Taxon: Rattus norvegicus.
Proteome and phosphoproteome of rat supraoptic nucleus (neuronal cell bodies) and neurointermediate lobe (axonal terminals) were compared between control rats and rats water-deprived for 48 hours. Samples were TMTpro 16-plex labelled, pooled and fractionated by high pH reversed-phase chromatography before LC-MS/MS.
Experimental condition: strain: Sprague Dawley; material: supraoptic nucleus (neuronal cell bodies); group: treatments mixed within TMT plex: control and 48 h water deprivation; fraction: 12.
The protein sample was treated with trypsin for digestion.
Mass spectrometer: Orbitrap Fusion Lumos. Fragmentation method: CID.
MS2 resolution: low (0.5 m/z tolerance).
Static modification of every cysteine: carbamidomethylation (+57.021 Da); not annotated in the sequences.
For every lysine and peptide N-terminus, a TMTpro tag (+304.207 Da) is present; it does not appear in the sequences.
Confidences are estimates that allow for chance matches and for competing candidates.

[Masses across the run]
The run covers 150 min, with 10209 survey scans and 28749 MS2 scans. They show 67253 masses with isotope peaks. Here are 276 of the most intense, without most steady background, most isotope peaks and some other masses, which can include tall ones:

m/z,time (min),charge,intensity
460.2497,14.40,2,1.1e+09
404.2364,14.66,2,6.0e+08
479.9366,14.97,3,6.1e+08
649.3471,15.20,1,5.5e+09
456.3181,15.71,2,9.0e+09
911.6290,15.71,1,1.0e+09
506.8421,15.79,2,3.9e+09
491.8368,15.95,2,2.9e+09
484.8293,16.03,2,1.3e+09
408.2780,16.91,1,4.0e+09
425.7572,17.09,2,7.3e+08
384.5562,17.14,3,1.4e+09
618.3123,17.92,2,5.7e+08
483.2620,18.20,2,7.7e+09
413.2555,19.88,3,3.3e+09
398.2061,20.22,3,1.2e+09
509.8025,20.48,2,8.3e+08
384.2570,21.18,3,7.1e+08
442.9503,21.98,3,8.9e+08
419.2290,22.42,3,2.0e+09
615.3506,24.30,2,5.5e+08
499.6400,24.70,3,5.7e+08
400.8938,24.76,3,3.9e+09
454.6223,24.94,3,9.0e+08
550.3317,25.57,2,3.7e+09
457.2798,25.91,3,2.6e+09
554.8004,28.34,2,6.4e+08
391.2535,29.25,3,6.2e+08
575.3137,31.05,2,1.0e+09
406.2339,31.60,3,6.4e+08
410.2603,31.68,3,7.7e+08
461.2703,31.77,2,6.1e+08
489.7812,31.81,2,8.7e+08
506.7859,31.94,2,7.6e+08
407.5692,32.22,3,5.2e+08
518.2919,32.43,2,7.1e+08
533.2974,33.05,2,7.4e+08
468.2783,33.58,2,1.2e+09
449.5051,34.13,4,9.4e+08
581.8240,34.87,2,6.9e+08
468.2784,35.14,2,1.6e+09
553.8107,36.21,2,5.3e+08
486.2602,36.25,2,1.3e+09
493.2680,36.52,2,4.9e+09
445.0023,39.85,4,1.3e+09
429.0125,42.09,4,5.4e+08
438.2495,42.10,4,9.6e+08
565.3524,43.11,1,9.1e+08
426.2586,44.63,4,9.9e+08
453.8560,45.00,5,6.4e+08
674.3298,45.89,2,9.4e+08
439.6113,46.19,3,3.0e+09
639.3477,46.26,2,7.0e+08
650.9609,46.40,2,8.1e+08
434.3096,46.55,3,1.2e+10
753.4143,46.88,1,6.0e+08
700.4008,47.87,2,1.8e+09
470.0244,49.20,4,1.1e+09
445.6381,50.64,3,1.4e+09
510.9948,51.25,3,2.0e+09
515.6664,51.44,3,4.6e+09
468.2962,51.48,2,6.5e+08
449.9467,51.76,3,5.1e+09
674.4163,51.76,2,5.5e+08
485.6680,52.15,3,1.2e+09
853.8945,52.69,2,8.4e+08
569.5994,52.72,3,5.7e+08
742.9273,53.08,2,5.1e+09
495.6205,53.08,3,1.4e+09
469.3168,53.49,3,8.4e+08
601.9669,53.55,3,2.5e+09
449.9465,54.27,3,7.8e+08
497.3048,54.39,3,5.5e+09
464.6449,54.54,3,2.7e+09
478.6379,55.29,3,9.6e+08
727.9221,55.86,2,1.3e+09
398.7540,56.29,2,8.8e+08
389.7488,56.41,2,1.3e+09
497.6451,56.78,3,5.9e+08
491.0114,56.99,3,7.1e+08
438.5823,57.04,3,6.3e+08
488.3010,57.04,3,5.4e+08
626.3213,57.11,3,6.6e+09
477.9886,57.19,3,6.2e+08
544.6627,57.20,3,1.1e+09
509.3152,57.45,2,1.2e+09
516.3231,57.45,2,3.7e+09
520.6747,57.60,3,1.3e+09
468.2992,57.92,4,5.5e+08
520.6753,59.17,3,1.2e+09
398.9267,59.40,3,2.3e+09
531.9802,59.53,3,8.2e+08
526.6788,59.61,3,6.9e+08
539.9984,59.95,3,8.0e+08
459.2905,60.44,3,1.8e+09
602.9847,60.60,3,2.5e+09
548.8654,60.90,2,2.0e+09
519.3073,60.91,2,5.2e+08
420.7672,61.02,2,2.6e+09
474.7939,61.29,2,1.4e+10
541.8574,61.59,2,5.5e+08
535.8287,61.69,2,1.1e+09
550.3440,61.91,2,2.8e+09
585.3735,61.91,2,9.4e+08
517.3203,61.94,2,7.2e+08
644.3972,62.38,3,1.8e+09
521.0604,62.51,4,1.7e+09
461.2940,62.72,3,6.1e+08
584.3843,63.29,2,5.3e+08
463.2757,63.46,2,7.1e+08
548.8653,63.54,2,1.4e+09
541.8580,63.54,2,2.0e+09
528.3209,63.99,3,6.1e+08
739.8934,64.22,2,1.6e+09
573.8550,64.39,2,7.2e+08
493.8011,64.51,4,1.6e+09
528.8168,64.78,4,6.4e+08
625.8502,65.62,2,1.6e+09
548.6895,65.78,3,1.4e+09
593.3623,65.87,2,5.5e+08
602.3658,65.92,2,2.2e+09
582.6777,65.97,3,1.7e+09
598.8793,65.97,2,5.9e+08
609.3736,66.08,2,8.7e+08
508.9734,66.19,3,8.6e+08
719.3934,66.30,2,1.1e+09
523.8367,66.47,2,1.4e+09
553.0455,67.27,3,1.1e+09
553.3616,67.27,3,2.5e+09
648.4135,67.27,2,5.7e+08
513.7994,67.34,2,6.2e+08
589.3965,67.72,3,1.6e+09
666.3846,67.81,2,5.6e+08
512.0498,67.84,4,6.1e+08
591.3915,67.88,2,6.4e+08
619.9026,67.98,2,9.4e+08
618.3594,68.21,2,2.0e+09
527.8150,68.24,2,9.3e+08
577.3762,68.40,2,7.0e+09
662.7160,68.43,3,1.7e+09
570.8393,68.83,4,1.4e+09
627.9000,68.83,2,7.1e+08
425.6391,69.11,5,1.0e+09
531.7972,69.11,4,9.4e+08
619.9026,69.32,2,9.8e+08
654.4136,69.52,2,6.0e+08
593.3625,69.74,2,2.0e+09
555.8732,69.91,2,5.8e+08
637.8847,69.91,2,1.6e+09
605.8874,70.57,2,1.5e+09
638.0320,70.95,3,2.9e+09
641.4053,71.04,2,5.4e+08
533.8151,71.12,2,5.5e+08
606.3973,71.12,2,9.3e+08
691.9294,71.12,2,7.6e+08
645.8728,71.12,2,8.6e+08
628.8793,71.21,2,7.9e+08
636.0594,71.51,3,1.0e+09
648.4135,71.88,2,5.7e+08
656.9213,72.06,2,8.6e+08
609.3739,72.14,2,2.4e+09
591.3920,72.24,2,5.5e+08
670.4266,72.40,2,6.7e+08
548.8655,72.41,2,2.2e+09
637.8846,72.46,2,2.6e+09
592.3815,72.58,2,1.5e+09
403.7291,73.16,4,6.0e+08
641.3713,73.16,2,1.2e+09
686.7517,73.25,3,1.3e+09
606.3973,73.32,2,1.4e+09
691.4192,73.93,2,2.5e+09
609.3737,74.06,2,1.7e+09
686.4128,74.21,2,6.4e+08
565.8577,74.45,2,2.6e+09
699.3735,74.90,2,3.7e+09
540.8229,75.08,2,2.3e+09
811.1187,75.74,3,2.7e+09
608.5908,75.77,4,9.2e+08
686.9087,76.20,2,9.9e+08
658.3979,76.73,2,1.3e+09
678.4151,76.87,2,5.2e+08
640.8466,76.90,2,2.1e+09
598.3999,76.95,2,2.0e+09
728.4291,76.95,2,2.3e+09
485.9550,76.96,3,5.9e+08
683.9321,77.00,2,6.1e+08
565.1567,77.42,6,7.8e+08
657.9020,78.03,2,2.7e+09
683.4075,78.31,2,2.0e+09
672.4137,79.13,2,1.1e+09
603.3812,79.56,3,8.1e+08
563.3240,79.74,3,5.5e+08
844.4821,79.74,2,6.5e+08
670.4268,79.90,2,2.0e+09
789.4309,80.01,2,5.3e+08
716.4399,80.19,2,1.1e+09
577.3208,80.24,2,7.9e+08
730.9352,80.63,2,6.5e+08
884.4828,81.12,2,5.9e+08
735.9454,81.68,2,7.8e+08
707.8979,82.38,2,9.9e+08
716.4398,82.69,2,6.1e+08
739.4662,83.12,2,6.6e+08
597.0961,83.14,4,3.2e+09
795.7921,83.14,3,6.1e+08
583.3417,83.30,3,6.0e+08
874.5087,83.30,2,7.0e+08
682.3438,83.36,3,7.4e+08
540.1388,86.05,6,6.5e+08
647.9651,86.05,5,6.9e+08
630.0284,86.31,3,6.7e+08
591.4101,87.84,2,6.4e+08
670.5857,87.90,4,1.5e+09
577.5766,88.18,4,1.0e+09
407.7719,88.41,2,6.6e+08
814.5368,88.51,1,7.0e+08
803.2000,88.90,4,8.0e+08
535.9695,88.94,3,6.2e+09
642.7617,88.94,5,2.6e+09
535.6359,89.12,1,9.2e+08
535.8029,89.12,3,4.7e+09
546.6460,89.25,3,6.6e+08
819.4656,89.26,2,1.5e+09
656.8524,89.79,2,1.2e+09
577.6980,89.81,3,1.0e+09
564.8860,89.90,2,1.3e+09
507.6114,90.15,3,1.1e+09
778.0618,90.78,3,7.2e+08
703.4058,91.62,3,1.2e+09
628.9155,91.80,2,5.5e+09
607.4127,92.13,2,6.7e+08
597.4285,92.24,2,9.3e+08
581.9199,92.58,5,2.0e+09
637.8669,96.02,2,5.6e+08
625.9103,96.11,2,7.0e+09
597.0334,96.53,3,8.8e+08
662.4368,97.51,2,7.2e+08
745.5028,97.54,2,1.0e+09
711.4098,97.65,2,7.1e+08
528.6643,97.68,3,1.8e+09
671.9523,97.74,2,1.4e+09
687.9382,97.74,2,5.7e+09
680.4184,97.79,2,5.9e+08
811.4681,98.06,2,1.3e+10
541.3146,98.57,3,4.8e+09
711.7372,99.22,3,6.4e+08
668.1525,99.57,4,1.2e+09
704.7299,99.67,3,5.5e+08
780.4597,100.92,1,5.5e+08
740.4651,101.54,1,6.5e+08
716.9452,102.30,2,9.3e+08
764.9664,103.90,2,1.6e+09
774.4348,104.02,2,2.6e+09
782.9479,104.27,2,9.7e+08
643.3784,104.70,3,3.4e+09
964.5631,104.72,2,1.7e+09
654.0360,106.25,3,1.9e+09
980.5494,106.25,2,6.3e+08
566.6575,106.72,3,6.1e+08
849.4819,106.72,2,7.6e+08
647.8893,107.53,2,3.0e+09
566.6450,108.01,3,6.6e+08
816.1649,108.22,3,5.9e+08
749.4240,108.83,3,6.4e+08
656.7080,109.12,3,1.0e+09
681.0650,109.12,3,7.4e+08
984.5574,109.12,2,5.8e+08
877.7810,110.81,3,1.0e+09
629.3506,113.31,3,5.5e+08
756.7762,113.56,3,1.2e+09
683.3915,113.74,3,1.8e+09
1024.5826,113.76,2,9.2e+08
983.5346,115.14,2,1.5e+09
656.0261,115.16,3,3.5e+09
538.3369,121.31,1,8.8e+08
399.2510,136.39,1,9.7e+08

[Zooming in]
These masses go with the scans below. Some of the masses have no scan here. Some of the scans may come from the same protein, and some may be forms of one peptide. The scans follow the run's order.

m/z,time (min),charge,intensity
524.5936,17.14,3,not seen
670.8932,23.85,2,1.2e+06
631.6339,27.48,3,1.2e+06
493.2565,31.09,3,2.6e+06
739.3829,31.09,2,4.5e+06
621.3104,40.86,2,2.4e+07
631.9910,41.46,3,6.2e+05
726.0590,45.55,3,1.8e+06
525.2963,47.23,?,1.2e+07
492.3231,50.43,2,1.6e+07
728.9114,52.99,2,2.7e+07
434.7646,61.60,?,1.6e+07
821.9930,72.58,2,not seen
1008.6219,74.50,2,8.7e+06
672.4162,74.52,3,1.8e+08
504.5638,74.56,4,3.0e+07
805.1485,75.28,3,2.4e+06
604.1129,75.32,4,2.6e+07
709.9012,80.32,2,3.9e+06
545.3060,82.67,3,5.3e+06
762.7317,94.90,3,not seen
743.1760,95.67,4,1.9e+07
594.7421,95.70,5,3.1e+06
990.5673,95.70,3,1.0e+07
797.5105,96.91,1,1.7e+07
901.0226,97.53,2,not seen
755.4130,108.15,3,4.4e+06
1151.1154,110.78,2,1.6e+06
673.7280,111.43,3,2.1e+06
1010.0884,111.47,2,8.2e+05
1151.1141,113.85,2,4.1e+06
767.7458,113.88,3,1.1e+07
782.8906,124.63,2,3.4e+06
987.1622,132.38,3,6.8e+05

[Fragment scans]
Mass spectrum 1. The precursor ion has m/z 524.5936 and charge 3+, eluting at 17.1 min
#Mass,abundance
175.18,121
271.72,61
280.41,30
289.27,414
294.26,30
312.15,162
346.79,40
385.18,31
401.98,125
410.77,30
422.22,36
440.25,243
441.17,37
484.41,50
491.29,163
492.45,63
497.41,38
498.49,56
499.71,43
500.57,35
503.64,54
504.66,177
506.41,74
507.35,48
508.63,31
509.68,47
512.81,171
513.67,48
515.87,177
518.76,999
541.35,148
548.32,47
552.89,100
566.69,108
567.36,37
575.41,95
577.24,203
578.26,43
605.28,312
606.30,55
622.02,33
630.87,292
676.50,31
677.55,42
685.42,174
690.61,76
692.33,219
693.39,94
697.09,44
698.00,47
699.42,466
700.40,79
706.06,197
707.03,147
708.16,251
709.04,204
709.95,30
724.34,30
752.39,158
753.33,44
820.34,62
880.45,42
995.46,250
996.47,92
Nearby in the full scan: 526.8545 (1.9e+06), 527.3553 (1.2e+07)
First choice: GEGGFQDHQHR
ID confidence: very high, 99%
Protein: RCG45278, isoform CRA_a (Jcad, A6K9F8)
Annotation: precursor-18(3+) = 518.76, b10(2+) = 699.42, y4(2+) = 289.27, b4 = 605.28, b9(2+) = 630.87, b7 = 995.46, y3 = 440.25, y5 = 692.33, y4 = 577.24, y8(2+) = 512.81, b2 = 491.29, y2 = 312.15, b5 = 752.39, y9(2+) = 541.35, y1 = 175.18, b8(2+) = 566.69, y5 iso1 = 693.39, b7 iso1 = 996.47, b2 iso1 = 492.45, y6 = 820.34, b4 iso1 = 606.30, y7(2+) = 484.41, b3 = 548.32, b5 iso1 = 753.33, y4 iso1 = 578.26, b6 = 880.45, y5(2+) = 346.79, y3 iso1 = 441.17, y3-18 = 422.22, y6(2+) = 410.77

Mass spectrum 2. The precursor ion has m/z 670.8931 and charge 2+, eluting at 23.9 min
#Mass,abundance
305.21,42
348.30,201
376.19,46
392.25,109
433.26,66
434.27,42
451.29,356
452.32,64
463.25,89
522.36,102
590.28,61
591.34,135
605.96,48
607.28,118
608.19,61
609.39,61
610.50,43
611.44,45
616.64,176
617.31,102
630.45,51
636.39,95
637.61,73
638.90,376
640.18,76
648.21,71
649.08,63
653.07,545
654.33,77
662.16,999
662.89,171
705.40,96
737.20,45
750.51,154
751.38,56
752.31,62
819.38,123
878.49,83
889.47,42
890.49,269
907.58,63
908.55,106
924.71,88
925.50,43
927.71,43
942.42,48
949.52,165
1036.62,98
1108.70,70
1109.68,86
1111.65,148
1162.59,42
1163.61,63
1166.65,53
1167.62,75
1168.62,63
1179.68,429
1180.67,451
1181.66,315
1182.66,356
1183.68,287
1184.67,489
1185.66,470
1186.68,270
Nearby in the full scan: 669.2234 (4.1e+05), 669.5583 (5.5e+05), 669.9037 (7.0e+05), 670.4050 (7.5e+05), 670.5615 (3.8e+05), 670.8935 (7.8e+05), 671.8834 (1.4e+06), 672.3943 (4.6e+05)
First choice: SAQNNAK
ID confidence: very high, 99%
Protein: Malate dehydrogenase, mitochondrial (Mdh2, P04636)
Annotation: precursor-18(2+) = 662.16, y1 = 451.29, b6 = 890.49, y6 = 949.52, y4 = 750.51, b3 = 591.34, b5 = 819.38, b1 = 392.25, y2 = 522.36, b4 = 705.40, y3 = 636.39, b2 = 463.25, y5 = 878.49, y1-18 = 433.26, y1 iso1 = 452.32, y4 iso1 = 751.38

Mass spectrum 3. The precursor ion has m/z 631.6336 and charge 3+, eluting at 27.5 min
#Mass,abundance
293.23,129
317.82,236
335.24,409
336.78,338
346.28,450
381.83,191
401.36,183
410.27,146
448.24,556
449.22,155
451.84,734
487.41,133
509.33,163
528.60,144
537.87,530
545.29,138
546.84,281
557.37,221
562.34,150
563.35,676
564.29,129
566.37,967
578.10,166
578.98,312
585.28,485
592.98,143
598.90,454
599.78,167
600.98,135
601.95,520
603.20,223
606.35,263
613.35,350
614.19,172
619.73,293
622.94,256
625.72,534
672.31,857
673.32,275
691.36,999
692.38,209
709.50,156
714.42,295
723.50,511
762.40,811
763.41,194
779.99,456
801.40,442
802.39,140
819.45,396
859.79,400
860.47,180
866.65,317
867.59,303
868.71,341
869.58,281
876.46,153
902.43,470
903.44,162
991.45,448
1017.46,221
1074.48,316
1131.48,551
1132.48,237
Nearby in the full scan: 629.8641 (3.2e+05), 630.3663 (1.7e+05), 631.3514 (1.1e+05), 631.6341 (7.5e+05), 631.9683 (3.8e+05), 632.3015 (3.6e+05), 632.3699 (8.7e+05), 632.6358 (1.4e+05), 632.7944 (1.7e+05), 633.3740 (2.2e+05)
First choice: GSGGAGAGGDTESHLCR
ID confidence: very high, 99%
Protein: RCG59964, isoform CRA_b (rCG_59964, A6HSW9)
Annotation: b6 = 691.36, y10(2+) = 566.37, y5 = 672.31, b7 = 762.40, y7(2+) = 451.84, b4 = 563.35, y3 = 448.24, y10 = 1131.48, precursor-18(3+) = 625.72, y9(2+) = 537.87, y11(2+) = 601.95, b14(2+) = 723.50, y4 = 585.28, y7 = 902.43, b15(2+) = 779.99, b10 = 991.45, y6 = 801.40, y2 = 335.24, b16(2+) = 859.79, b8 = 819.45, y5(2+) = 336.78, y9 = 1074.48, b11(2+) = 546.84, a5 = 606.35, y10 iso1 = 1132.48, y10-18(2+) = 557.37, y8 = 1017.46, b6 iso1 = 692.38, b7 iso1 = 763.41, y6(2+) or b8-18(2+) = 401.36, y8(2+) = 509.33, y7 iso1 = 903.44, b9 = 876.46, b8(2+) = 410.27, y6 iso1 = 802.39, b4-18 = 545.29, b10-18(2+) = 487.41, y4(2+) = 293.23, b4 iso1 = 564.29

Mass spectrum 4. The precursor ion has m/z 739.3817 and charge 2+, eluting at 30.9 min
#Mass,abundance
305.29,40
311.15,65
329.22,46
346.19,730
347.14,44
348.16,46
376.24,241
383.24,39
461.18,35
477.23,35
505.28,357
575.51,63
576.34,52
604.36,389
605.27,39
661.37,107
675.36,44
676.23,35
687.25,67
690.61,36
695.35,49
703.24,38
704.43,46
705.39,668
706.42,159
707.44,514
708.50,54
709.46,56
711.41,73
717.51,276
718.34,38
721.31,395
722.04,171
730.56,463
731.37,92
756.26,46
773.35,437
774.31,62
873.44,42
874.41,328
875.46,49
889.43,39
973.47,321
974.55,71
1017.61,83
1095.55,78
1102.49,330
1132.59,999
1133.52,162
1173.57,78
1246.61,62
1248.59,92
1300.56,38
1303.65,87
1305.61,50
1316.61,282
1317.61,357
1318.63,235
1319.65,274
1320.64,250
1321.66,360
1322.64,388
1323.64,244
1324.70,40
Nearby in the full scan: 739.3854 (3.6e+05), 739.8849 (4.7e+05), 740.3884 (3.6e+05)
First choice: AEVTPSQDGNR
ID confidence: very high, 99%
Protein: Kelch-like ECH-associated protein 1 (Keap1, P57790)
Annotation: b8 = 1132.59, y3 = 346.19, b4 = 705.39, precursor-18(2+) = 730.56, y7 = 773.35, b3 = 604.36, b2 = 505.28, y10 = 1102.49, y8 = 874.41, y9 = 973.47, b1 = 376.24, b8 iso1 = 1133.52, b4 iso1 = 706.42, b10 = 1303.65, b7 = 1017.61, y9 iso1 = 974.55, y7 iso1 = 774.31, y8 iso1 = 875.46, y7-17 = 756.26, y3-17 = 329.22, a1 = 348.16, b3 iso1 = 605.27, b6 = 889.43, y4 = 461.18, a2 = 477.23

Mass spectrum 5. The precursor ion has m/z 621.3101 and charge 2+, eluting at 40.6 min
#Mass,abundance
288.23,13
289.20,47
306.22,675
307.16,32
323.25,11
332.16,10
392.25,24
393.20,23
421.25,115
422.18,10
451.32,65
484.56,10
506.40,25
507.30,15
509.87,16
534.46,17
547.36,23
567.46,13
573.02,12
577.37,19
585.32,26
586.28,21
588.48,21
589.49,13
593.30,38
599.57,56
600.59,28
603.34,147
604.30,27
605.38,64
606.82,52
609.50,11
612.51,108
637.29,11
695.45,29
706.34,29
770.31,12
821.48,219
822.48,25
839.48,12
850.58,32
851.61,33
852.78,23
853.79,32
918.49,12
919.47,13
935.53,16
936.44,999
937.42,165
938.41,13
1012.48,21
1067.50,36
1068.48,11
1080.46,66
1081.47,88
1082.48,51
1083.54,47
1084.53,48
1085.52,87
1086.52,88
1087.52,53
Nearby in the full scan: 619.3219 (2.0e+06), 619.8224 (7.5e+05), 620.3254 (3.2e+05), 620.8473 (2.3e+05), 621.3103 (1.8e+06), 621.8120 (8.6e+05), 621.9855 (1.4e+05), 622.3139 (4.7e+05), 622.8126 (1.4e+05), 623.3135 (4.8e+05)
First choice: SNVTDDMR
ID confidence: very high, 99%
Protein: Retinal dehydrogenase 2 (Aldh1a2, Q63639)
Annotation: b6 = 936.44, y2 = 306.22, b5 = 821.48, b6 iso1 = 937.42, y3 = 421.25, precursor-18(2+) = 612.51, b3 = 605.38, y2-17 = 289.20, b7 = 1067.50, b4 = 706.34, b2 = 506.40, b5 iso1 = 822.48, b1 = 392.25, b3-17 = 588.48, b7 iso1 = 1068.48, y3 iso1 = 422.18

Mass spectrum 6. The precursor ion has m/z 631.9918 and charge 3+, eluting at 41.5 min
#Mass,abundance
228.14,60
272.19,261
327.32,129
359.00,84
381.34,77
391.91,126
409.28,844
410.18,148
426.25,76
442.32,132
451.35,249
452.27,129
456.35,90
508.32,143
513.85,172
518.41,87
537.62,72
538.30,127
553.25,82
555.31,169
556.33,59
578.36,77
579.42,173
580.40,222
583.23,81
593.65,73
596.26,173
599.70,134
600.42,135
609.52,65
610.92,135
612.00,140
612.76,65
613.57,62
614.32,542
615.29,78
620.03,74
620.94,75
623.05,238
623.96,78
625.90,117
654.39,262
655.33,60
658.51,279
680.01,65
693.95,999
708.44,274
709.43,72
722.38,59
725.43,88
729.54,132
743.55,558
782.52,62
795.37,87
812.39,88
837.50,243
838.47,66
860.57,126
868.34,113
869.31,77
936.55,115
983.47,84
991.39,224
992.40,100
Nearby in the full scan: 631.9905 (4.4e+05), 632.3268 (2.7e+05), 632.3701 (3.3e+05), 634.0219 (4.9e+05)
First choice: HLVQEDCEAVPHR
ID confidence: very high, 99%
Protein: Protein arginine N-methyltransferase 7 (Prmt7, Q5U4E8)
Annotation: b9(2+) = 693.95, y3 = 409.28, b10(2+) = 743.55, b8(2+) = 658.51, y6 = 708.44, b3 = 654.39, y5 = 579.42, b6(2+) = 513.85, b2 = 555.31, y3 iso1 = 410.18, y4 = 508.32, y10-18(2+) = 612.00, b1 = 442.32, b12(2+) = 860.57, b4(2+) = 391.91, y7 = 868.34, b5(2+) = 456.35, y8 = 983.47, y7 iso1 = 869.31, y10(2+) = 620.94, y6 iso1 = 709.43, b4 = 782.52, b3 iso1 = 655.33, b2 iso1 = 556.33

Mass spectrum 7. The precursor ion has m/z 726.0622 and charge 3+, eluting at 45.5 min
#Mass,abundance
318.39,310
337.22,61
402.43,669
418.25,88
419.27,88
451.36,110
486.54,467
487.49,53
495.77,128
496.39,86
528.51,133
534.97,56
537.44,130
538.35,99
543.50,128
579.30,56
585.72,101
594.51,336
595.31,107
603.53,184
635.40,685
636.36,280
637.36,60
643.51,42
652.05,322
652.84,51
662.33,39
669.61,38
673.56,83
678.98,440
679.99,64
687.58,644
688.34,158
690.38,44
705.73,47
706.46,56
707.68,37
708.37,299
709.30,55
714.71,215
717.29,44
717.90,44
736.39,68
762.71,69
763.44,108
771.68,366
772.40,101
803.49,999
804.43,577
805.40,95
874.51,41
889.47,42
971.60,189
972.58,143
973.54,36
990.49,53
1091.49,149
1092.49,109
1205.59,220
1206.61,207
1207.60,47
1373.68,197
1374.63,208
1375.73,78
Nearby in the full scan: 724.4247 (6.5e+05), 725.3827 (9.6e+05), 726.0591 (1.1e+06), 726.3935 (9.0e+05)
First choice: GANNNNTTNPAPAPSK
ID confidence: very high, 99%
Protein: Glycine receptor subunit alpha-1 (Glra1, P07727)
Annotation: y5 = 803.49, y3 = 635.40, y5(2+) = 402.43, b11(2+) = 687.58, y5 iso1 = 804.43, y7(2+) = 486.54, b13(2+) = 771.68, b10(2+) = 652.05, y3(2+) = 318.39, y3 iso1 = 636.36, b9 = 1205.59, b11 iso1 = 1374.63, b9 iso1 = 1206.61, b11 = 1373.68, y7 = 971.60, b9(2+) = 603.53, b8 = 1091.49, y7 iso1 = 972.58, b8-18(2+) = 537.44, b7(2+) = 495.77, y8(2+) = 543.50, y1 = 451.36, b8 iso1 = 1092.49, y2 = 538.35, y4 = 706.46, b7 = 990.49, b6 = 889.47, y6 = 874.51

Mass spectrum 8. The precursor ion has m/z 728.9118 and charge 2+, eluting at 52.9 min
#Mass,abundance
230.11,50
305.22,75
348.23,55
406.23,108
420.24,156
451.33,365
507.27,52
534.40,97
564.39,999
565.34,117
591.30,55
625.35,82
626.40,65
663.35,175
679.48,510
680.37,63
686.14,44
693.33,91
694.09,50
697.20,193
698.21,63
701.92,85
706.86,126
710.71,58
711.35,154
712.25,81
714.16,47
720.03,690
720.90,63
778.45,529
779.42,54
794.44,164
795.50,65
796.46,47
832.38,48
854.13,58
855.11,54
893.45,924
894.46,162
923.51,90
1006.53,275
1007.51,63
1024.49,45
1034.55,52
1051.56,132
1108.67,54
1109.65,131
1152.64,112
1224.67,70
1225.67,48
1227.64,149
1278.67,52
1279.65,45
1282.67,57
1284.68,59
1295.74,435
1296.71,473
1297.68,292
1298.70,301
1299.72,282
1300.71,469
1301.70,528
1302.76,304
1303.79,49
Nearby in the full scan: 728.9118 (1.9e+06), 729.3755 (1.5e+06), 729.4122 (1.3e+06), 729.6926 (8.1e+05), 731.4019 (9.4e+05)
First choice: TQEDDLK
ID confidence: very high, 99%
Protein: Transmembrane protein 87A (Predicted) (Tmem87a, A6HPI7)
Annotation: y2 = 564.39, b5 = 893.45, precursor-18(2+) = 720.03, b4 = 778.45, y3 = 679.48, y1 = 451.33, b6 = 1006.53, b3 = 663.35, y4 = 794.44, b5 iso1 = 894.46, y6 = 1051.56, y2 iso1 = 565.34, b1 = 406.23, b2 = 534.40, y5 = 923.51, y4 iso1 = 795.50, y3 iso1 = 680.37, b6 iso1 = 1007.51, b4 iso1 = 779.42, y6-17 = 1034.55

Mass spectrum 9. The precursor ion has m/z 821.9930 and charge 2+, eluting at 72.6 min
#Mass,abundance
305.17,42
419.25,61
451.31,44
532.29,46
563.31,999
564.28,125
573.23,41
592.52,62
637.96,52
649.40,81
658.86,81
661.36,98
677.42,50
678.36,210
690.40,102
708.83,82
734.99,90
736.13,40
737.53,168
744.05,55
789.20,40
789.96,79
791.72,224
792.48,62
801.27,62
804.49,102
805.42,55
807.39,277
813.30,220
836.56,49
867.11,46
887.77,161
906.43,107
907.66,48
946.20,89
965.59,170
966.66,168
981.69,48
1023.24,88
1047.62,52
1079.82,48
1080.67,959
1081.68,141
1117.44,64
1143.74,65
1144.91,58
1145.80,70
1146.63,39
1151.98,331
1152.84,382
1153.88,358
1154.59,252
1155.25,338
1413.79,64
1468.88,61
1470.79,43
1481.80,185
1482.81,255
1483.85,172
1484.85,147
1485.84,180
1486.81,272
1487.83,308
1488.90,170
First choice: KVEDLQFR
ID confidence: very high, 99%
Protein: CAP-Gly domain-containing linker protein 2 (Clip2, O55156) (or a close relative)
Annotation: y4 = 563.31, b4 = 1080.67, y6 = 807.39, precursor-18(2+) = 813.30, y5 = 678.36, b3 = 965.59, b1 = 737.53, b4 iso1 = 1081.68, y4 iso1 = 564.28, y7 = 906.43, y5-17 or b6(2+) = 661.36, b7(2+) = 734.99, b7 = 1468.88, b2 = 836.56, y2-17 = 305.17

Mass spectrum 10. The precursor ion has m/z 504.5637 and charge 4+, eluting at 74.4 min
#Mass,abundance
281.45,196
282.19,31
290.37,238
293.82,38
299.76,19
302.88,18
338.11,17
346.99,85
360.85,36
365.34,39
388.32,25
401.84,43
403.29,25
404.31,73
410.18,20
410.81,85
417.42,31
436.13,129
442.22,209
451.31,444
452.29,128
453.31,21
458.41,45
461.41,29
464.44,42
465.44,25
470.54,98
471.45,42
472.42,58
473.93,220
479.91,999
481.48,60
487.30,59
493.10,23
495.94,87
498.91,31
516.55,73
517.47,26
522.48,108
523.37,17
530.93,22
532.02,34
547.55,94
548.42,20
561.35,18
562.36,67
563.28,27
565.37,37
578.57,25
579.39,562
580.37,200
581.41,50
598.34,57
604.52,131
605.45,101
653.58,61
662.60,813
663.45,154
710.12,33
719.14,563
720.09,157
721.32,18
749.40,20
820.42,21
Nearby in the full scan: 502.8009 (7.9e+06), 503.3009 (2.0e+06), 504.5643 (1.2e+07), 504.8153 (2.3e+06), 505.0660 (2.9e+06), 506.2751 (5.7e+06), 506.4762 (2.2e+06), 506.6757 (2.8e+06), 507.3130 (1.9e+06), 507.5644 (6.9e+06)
First choice: VTVGKDDIQK
ID confidence: very high, 99%
Protein: Myosin-10 (Myh11, A0A8I6A8G7)
Annotation: b7(2+) = 662.60, b8(2+) = 719.14, y2 = 579.39, y1 = 451.31, y2(2+) = 290.37, y2 iso1 = 580.37, b3 = 604.52, y1 iso1 = 452.29, b5(2+) = 547.55, y3(2+) = 346.99, b2-18 = 487.30

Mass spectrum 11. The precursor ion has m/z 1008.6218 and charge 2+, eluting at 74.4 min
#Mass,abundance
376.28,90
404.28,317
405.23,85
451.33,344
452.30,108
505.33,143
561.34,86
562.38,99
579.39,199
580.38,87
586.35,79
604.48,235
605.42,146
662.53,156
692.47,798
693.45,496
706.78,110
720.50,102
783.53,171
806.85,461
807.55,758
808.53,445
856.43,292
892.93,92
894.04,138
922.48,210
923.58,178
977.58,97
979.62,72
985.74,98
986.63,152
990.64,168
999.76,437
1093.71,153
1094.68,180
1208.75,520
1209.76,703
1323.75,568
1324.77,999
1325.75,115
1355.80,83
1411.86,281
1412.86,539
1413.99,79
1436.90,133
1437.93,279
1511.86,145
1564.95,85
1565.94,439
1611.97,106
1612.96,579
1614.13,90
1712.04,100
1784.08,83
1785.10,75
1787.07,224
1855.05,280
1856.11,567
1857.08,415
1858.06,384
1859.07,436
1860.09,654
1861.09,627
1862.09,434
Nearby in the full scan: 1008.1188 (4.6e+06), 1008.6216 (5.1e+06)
First choice: VTVGKDDIQK via the M+1 peak
ID confidence: very high, 98%
Protein: Myosin-10 (Myh11, A0A8I6A8G7)
Annotation: y3 = 692.47, y4 = 807.55, b7 = 1323.75, b6 = 1208.75, y9(2+) = 806.85, y4 iso1 = 808.53, y1 = 451.33, b1 = 404.28, y7 = 1411.86, b3 = 604.48, y5 = 922.48, y2 = 579.39, b7(2+) = 662.53, b5 = 1093.71, b2 = 505.33, b8 = 1436.90, y7(2+) = 706.78, y1 iso1 = 452.30, y9 = 1611.97, y2-17 = 562.38, a1 = 376.28, y2 iso1 = 580.38, y2-18 = 561.34, b1 iso1 = 405.23, b9 = 1564.95, b3-18 = 586.35

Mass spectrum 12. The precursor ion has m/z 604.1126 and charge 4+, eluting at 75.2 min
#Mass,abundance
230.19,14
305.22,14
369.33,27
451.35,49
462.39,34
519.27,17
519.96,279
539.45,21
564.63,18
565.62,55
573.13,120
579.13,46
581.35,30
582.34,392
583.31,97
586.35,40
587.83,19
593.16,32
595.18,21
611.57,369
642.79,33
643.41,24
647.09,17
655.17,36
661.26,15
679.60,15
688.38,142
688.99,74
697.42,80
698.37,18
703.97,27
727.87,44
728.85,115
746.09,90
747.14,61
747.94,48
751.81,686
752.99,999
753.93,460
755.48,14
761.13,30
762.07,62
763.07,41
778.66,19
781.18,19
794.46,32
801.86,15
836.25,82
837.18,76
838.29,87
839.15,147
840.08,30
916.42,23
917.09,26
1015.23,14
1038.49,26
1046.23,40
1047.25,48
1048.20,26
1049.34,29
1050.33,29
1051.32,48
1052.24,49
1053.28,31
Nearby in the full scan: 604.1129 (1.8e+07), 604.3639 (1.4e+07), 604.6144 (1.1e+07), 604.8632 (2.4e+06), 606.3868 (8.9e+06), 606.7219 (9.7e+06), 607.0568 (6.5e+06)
First choice: KGEDFVKN[+0.9840]MK
ID confidence: very high, 98%
Protein: Malate dehydrogenase, mitochondrial (Mdh2, P04636)
Annotation: y2 = 582.34, b8(3+) = 611.57, b4(2+) = 519.96, y9(2+) = 839.15, y6(2+) = 688.38, b7(3+) = 573.13, y2 iso1 = 583.31, y7(2+) = 746.09, y3 = 697.42, y1 = 451.35, b3(2+) = 462.39, b2 = 794.46, b1(2+) = 369.33, b4 = 1038.49, y3 iso1 = 698.37

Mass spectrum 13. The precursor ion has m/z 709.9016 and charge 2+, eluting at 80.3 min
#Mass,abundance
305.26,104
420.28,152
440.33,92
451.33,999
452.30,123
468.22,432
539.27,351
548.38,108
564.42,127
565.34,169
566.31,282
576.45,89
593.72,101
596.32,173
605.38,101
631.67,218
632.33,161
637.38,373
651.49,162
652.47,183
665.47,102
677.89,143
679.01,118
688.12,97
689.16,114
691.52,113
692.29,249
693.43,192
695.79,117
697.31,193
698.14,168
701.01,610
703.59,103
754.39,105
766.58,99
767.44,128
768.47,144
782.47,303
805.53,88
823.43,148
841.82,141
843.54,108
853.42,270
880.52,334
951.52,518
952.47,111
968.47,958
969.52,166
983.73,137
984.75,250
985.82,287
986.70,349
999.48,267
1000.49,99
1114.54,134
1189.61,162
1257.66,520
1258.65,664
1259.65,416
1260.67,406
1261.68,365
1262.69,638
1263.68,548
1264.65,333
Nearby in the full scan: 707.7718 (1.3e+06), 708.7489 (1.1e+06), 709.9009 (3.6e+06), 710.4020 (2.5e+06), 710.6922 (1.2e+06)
First choice: YAGWADK
ID confidence: very high, 99%
Protein: Retinal dehydrogenase 2 (Aldh1a2, Q63639) (or a close relative)
Annotation: y1 = 451.33, b6 = 968.47, precursor-18(2+) = 701.01, y6 = 951.52, b1 = 468.22, y3 = 637.38, b2 = 539.27, y5 = 880.52, b4 = 782.47, y2 = 566.31, b5 = 853.42, b3 = 596.32, b6 iso1 = 969.52, y4 = 823.43, y1 iso1 = 452.30, y6 iso1 = 952.47, a4 = 754.39, a1 = 440.33

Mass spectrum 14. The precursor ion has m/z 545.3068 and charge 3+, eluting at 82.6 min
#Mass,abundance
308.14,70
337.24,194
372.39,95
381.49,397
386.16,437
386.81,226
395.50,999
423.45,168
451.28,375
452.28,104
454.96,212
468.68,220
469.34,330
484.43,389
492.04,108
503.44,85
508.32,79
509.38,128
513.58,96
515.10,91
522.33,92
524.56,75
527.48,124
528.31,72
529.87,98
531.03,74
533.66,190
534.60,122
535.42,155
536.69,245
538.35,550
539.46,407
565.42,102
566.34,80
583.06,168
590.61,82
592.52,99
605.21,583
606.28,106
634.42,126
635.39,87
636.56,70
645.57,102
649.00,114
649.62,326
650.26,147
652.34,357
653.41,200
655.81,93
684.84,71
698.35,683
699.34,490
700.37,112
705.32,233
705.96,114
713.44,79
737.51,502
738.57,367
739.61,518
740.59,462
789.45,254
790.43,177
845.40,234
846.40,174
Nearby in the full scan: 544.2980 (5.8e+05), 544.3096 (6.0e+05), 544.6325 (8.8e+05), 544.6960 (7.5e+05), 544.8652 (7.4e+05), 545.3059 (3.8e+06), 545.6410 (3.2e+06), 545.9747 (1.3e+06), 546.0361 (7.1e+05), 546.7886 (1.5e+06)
First choice: LFSHFCSK
ID confidence: very high, 98%
Protein: Protein-lysine N-trimethyltransferase SMYD5 (Smyd5, D3ZII8)
Annotation: b4(2+) = 395.50, y3 = 698.35, y2 = 538.35, y1 = 451.28, b3 = 652.34, b4 = 789.45, y4 = 845.40, b5(2+) = 468.68, b3 iso1 = 653.41, y4(2+) = 423.45, y6(2+) = 535.42, y1 iso1 = 452.28, b2 = 565.42, b7(2+) = 592.52

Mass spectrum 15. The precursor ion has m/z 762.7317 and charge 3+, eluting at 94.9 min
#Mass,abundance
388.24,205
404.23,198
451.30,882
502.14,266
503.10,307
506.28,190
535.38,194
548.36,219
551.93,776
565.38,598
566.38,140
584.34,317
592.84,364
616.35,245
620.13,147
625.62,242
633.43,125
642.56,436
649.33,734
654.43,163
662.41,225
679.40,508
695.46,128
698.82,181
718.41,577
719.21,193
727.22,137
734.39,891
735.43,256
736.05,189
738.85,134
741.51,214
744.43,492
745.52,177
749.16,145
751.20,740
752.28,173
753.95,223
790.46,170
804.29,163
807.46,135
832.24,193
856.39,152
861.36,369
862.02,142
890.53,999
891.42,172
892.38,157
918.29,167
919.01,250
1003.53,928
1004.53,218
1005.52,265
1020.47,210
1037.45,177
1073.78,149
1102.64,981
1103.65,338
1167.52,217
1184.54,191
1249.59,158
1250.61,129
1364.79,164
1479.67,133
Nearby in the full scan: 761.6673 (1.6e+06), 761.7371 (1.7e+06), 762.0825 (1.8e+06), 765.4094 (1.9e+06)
First choice: LEDDILVM[+15.9949]DDQNNK
ID confidence: very high, 99%
Protein: Myosin-10 (Myh11, A0A8I6A8G7)
Annotation: b5 = 890.53, b7 = 1102.64, b6 = 1003.53, y1 = 451.30, b7(2+) = 551.93, y2 = 565.38, y3 = 679.40, y8(2+) = 642.56, b12(2+) = 861.36, y7(2+) = 592.84, b7 iso1 = 1103.65, b8-18(2+) = 616.35, b8(2+) = 625.62, b3 = 662.41, y2-17 = 548.36, b6 iso1 = 1004.53, y7-17 = 1167.52, y6-17 = 1020.47, y4(2+) = 404.23, y7 = 1184.54, y9(2+) = 698.82, y6 = 1037.45, b5 iso1 = 891.42, y4-17 = 790.46, b9 = 1364.79, b8 = 1249.59, y2 iso1 = 566.38, y4 = 807.46, b10 = 1479.67, b8 iso1 = 1250.61, y8-18(2+) = 633.43

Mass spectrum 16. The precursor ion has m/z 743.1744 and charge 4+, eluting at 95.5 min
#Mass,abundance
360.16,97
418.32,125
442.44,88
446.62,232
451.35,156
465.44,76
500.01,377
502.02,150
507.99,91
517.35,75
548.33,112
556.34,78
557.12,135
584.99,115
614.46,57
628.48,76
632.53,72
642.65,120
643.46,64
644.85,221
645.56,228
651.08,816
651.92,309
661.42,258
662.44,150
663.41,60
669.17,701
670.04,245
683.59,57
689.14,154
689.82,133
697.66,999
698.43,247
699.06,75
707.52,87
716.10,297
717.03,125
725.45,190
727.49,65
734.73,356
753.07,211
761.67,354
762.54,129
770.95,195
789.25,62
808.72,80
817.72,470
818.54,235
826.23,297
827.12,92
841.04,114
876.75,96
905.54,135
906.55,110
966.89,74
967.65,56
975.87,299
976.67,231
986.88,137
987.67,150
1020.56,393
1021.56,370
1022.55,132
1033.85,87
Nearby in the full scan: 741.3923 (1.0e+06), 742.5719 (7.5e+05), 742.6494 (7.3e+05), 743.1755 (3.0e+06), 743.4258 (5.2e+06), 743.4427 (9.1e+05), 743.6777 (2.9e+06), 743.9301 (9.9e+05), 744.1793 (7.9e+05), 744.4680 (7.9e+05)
First choice: IVGSPFDPTTEQGPQIDKK
ID confidence: very high, 99%
Protein: Retinal dehydrogenase 2 (Aldh1a2, Q63639)
Annotation: y7(2+) = 697.66, y12(3+) = 651.08, y6(2+) = 669.17, b13(2+) = 817.72, b7 = 1020.56, y3(2+) = 500.01, y8(2+) = 761.67, y12(2+) = 975.87, b11-18(2+) = 716.10, y9(2+) = 826.23, b4 = 661.42, y1 = 451.35, b16(2+) = 986.88, b6 = 905.54, b1 = 418.32, y10(3+) = 584.99, y10(2+) = 876.75, y2(2+) = 442.44, b2 = 517.35, b12(2+) = 789.25

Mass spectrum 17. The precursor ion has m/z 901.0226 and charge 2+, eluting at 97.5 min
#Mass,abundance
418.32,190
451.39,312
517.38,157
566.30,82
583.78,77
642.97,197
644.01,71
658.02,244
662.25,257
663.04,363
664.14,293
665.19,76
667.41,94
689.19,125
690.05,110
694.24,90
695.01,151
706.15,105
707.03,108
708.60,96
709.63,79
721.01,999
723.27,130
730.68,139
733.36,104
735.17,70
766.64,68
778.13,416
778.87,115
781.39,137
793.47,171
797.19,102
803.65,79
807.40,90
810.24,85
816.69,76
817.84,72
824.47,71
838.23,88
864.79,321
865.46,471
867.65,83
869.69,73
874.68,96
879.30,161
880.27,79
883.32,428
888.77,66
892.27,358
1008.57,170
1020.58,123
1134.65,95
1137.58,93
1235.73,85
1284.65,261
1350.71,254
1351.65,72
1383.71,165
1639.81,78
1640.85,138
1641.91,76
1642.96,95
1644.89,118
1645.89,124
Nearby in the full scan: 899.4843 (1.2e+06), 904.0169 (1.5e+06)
First choice: LVFENLNTDK
ID confidence: very high, 99%
Protein: RCG26937 (rCG_26937, A6HLR5)
Annotation: precursor-18(2+) = 892.27, y1 = 451.39, y8 = 1284.65, b9 = 1350.71, y8(2+) = 642.97, b1 = 418.32, b4 = 793.47, y6 = 1008.57, y9 = 1383.71, b2 = 517.38, y4 = 781.39, b6 = 1020.58, b7 = 1134.65, y3 = 667.41, y7 = 1137.58, b8 = 1235.73, y2 = 566.30, b9 iso1 = 1351.65

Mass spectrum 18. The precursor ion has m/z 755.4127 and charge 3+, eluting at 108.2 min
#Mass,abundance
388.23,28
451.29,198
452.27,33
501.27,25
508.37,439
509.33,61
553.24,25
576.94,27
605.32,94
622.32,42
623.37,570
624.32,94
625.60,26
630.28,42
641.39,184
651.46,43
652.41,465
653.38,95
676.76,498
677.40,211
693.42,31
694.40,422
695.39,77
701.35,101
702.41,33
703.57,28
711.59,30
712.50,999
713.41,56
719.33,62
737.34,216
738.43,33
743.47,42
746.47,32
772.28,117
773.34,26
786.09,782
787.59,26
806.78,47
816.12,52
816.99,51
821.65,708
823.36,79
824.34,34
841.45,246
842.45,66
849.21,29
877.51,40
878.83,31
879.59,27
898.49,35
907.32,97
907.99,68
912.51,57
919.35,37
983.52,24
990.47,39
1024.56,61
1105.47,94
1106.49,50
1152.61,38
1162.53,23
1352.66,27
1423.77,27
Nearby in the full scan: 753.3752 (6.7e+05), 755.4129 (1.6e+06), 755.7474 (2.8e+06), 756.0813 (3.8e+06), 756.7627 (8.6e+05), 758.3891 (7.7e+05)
First choice: TFVPQFQEAAFAN[+0.9840]GK
ID confidence: very high, 98%
Protein: BRISC and BRCA1-A complex member 2 (Babam2, Q6P7Q1)
Annotation: b10(2+) = 712.50, b11(2+) = 786.09, b12(2+) = 821.65, y3 = 623.37, b9(2+) = 676.76, b3 = 652.41, y2 = 508.37, y4 = 694.40, y5 = 841.45, y1 = 451.29, b8(2+) = 641.39, b14(2+) = 907.32, b3 iso1 = 653.38, y3 iso1 = 624.32, y3-18 = 605.32, y4 iso1 = 695.39, y5 iso1 = 842.45, y2 iso1 = 509.33, b6 = 1024.56, y6 = 912.51, b5 = 877.51, b7 = 1152.61, b14-18(2+) = 898.49, y1 iso1 = 452.27, b10 = 1423.77, b9 = 1352.66, b7(2+) = 576.94, b2 = 553.24, y7 = 983.52

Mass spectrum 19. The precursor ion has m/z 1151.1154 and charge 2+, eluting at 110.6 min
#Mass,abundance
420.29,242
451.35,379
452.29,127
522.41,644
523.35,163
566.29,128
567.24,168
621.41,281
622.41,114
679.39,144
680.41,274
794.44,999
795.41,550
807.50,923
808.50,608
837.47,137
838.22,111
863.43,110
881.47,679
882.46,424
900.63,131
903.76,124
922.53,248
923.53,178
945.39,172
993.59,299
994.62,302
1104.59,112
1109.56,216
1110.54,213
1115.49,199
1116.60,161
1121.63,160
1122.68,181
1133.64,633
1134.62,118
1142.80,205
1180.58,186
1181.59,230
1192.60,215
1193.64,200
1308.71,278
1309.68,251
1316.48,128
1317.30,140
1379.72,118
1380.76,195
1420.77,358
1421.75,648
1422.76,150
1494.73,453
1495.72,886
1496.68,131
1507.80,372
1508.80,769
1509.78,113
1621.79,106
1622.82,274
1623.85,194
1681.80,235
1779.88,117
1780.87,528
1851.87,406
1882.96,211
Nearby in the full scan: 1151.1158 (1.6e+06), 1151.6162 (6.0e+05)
First choice: NFIN[+0.9840]SPMAQADWVAK
ID confidence: moderate, 70%
Alternatives: N[+0.9840]FINSPMAQADWVAK, very low, 30%
These differ only in where the modification sits.
Protein: Myosin-10 (Myh11, A0A8I6A8G7)
Annotation (first sequence): b4 = 794.44, y4 = 807.50, b5 = 881.47, y2 = 522.41, y4 iso1 = 808.50, b4 iso1 = 795.41, b11 = 1494.73, b5 iso1 = 882.46, y1 = 451.35, y11 = 1507.80, y10 = 1420.77, y6 = 993.59, y3 = 621.41, b9 = 1308.71, y12 = 1622.82, b9 iso1 = 1309.68, y5 = 922.53, b7 = 1109.56, y8 = 1192.60, y14 = 1882.96, y8 iso1 = 1193.64, y12 iso1 = 1623.85, b8 = 1180.58, y5 iso1 = 923.53, y2 iso1 = 523.35, y7 = 1121.63, b3 = 679.39, b2 = 566.29, y1 iso1 = 452.29, b10 = 1379.72, b13 = 1779.88, y3 iso1 = 622.41, y7-17 = 1104.59, b5-18 = 863.43

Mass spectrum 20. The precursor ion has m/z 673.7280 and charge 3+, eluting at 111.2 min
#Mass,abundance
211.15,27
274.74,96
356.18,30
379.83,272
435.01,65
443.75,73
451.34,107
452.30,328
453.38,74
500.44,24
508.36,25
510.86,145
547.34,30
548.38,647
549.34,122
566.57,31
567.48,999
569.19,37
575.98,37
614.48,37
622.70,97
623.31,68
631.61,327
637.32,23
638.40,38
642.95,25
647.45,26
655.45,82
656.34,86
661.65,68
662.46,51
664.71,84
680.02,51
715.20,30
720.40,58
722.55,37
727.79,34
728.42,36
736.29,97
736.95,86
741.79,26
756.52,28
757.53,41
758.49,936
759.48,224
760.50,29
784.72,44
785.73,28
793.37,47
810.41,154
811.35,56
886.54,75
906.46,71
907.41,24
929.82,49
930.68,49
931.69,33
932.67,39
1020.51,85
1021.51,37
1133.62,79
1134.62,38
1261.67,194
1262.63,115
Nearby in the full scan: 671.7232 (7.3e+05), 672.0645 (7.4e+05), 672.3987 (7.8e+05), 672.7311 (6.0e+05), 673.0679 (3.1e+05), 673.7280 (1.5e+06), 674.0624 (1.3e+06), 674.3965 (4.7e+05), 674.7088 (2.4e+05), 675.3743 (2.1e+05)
First choice: FPGNWNLQPLPK
ID confidence: very high, 99%
Protein: Dopamine beta-hydroxylase (Dbh, G3V9S4)
Annotation: b7(2+) = 567.48, y4 = 758.49, y2 = 548.38, b1 = 452.30, b8(2+) = 631.61, y4(2+) = 379.83, y4 iso1 = 759.48, b8 = 1261.67, b6(2+) = 510.86, b8 iso1 = 1262.63, y1 = 451.34, b10(2+) or y10(2+) = 736.29, y2(2+) = 274.74, b6 = 1020.51, b7 = 1133.62, y5 = 886.54, b1 iso1 = 453.38, y5(2+) = 443.75, b5 = 906.46, b4 = 720.40, b9(2+) = 680.02, b7 iso1 = 1134.62, b6 iso1 = 1021.51, b5 iso1 = 907.41, y6(2+) = 500.44

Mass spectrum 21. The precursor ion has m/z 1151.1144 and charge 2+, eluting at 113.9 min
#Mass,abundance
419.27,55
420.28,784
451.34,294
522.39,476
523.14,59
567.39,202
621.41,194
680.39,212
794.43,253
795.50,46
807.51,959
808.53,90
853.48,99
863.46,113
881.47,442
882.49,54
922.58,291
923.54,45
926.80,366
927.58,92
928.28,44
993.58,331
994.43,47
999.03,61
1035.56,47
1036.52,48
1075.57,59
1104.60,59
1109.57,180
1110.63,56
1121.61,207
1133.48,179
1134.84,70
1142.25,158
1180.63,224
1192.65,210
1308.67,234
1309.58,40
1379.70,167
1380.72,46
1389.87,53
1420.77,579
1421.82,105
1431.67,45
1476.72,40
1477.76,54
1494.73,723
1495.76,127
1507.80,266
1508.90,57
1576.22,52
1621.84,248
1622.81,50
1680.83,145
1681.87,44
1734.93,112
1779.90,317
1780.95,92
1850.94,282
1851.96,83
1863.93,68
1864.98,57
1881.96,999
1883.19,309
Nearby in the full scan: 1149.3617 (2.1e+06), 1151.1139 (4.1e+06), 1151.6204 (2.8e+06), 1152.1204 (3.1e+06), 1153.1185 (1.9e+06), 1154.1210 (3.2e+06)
First choice: N[+0.9840]FINSPMAQADWVAK
ID confidence: high, 95%
Protein: Myosin-10 (Myh11, A0A8I6A8G7)
Annotation: y14 = 1881.96, y4 = 807.51, b1 = 420.28, b11 = 1494.73, y10 = 1420.77, y2 = 522.39, b5 = 881.47, y6 = 993.58, b13 = 1779.90, y1 = 451.34, y5 = 922.58, b14 = 1850.94, y11 = 1507.80, b4 = 794.43, y12 = 1621.84, b9 = 1308.67, b8 = 1180.63, b3 = 680.39, y8 = 1192.65, y7 = 1121.61, b2 = 567.39, y3 = 621.41, b7 = 1109.57, b10 = 1379.70, precursor-18(2+) = 1142.25, b12 = 1680.83, b11 iso1 = 1495.76, b5-18 = 863.46, y13 = 1734.93, y10 iso1 = 1421.82, a5 = 853.48, b13 iso1 = 1780.95, y4 iso1 = 808.53, b14 iso1 = 1851.96, y14-18 = 1863.93, y7-17 = 1104.60, y11 iso1 = 1508.90, b7 iso1 = 1110.63, b5 iso1 = 882.49, b11-17 = 1477.76, y12 iso1 = 1622.81, y6 iso1 = 994.43, b10 iso1 = 1380.72, b4 iso1 = 795.50, y5 iso1 = 923.54, b12 iso1 = 1681.87, b9 iso1 = 1309.58, b11-18 = 1476.72

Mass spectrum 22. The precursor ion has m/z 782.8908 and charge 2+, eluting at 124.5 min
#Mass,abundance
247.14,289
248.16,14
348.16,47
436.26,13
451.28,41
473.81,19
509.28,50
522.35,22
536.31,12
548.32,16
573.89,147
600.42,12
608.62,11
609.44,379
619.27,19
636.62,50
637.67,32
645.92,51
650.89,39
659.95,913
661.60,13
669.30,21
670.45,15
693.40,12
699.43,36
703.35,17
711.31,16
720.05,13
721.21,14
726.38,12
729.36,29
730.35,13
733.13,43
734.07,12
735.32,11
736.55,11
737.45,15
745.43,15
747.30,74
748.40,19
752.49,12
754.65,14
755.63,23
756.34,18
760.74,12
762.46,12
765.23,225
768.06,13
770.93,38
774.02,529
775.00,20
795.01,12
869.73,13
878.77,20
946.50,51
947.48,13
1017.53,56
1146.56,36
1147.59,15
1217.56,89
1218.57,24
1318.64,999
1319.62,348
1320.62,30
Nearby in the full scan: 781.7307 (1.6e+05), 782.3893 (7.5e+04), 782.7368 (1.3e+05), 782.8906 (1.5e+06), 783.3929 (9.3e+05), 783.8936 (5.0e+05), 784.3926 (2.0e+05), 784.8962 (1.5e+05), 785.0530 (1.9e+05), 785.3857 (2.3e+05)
First choice: MSLFYAEATPM
ID confidence: very high, 99%
Protein: Fam49b protein (Cyrib, B2GUZ9)
Annotation: b9 = 1318.64, precursor-18(2+) = 774.02, b9 iso1 = 1319.62, y2 = 247.14, b4-18 or y7-17 = 765.23, b8 = 1217.56, b6 = 1017.53, b5 = 946.50, y3 = 348.16, b7 = 1146.56, b8 iso1 = 1218.57, b7 iso1 = 1147.59, b5 iso1 = 947.48

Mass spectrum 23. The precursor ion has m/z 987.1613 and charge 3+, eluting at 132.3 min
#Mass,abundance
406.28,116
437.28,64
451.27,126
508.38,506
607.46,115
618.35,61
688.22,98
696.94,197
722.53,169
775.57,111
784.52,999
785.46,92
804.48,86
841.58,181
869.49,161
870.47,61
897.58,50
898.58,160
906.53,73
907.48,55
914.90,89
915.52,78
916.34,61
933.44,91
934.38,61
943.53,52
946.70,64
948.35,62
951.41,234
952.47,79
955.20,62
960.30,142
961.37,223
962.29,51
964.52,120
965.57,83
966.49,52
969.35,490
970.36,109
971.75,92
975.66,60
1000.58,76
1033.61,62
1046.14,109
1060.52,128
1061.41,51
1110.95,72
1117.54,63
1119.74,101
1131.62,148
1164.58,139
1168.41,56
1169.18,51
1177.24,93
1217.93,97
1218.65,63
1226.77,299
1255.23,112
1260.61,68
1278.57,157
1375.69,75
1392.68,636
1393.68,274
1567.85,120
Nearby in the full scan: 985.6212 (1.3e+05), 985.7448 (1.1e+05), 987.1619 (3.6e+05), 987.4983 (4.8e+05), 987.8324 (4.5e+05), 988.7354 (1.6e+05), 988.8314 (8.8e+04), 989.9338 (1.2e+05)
First choice: TPDWCSLNNPPLEMMFDVGK
ID confidence: very high, 99%
Protein: Actin related protein 10 (Actr10, A0A8I6A8R4)
Annotation: y11(2+) = 784.52, b9 = 1392.68, y2 = 508.38, b18(2+) = 1226.77, b9 iso1 = 1393.68, b9(2+) = 696.94, y12(2+) or b12-18(2+) = 841.58, y4 = 722.53, y5 = 869.49, y13(2+) = 898.58, b8 = 1278.57, y7 = 1131.62, b7 = 1164.58, y1 = 451.27, y11 = 1567.85, b5 = 964.52, b1 = 406.28, y3 = 607.46, b19(2+) = 1255.23, y11-18(2+) = 775.57, b15(2+) = 1046.14, b16(2+) = 1119.74, b17(2+) = 1177.24, b14-18(2+) = 971.75, b13(2+) = 914.90, b4 = 804.48, b5 iso1 = 965.57, y6 = 1000.58, b9-17 = 1375.69, y14(2+) = 955.20, y5 iso1 = 870.47, b3 = 618.35

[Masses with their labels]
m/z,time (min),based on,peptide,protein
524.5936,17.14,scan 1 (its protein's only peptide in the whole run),GEGGFQDHQHR,Jcad (rests on one peptide)
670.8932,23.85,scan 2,SAQNNAK,Mdh2
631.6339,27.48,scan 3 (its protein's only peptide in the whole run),GSGGAGAGGDTESHLCR,"RCG59964, isoform CRA_b (A6HSW9) (rests on one peptide)"
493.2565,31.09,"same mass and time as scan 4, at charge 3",AEVTPSQDGNR,Keap1
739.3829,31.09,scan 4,AEVTPSQDGNR,Keap1
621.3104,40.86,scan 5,SNVTDDMR,Aldh1a2
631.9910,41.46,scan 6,HLVQEDCEAVPHR,Prmt7
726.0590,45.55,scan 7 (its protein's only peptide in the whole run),GANNNNTTNPAPAPSK,Glra1 (rests on one peptide)
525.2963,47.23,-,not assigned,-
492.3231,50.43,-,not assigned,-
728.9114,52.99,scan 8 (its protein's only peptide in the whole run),TQEDDLK,Tmem87a (rests on one peptide)
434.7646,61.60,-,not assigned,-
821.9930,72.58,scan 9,KVEDLQFR,Clip2 (or a close relative)
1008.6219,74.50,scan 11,VTVGKDDIQK via the M+1 peak,Myh11
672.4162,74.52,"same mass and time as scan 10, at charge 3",VTVGKDDIQK,Myh11
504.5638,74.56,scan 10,VTVGKDDIQK,Myh11
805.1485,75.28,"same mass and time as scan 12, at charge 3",KGEDFVKN[+0.9840]MK,Mdh2
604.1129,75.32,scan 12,KGEDFVKN[+0.9840]MK,Mdh2
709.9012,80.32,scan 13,YAGWADK,Aldh1a2 (or a close relative)
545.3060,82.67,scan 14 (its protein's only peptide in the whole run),LFSHFCSK,Smyd5 (rests on one peptide)
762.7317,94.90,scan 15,LEDDILVM[+15.9949]DDQNNK,Myh11
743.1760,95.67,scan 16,IVGSPFDPTTEQGPQIDKK,Aldh1a2
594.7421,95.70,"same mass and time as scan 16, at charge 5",IVGSPFDPTTEQGPQIDKK,Aldh1a2
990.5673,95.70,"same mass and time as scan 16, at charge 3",IVGSPFDPTTEQGPQIDKK,Aldh1a2
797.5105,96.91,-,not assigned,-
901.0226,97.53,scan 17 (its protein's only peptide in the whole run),LVFENLNTDK,RCG26937 (A6HLR5) (rests on one peptide)
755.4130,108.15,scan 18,TFVPQFQEAAFAN[+0.9840]GK,Babam2
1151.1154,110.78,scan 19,NFIN[+0.9840]SPMAQADWVAK (site uncertain),Myh11
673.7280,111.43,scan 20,FPGNWNLQPLPK,Dbh
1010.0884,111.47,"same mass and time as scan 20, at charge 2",FPGNWNLQPLPK,Dbh
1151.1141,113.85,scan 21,N[+0.9840]FINSPMAQADWVAK,Myh11
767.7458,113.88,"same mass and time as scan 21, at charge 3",N[+0.9840]FINSPMAQADWVAK,Myh11
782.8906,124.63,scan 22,MSLFYAEATPM,Cyrib
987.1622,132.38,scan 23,TPDWCSLNNPPLEMMFDVGK,Actr10

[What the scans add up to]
- Scans 2 and 12: 2 peptides of Malate dehydrogenase, mitochondrial (Mdh2, P04636). These scans cover residues 20-26 and 329-338 of its 338 residues.
- Scans 5, 13 and 16: 3 peptides of Retinal dehydrogenase 2 (Aldh1a2, Q63639). These scans cover residues 150-156, 348-366 and 405-412 of its 518 residues. 1 of the peptides could also come from a close relative.
- Scans 10, 11, 15, 19 and 21: 3 peptides of Myosin-10 (Myh11, A0A8I6A8G7). These scans cover residues 19-33, 69-78 and 982-995 of its 1971 residues.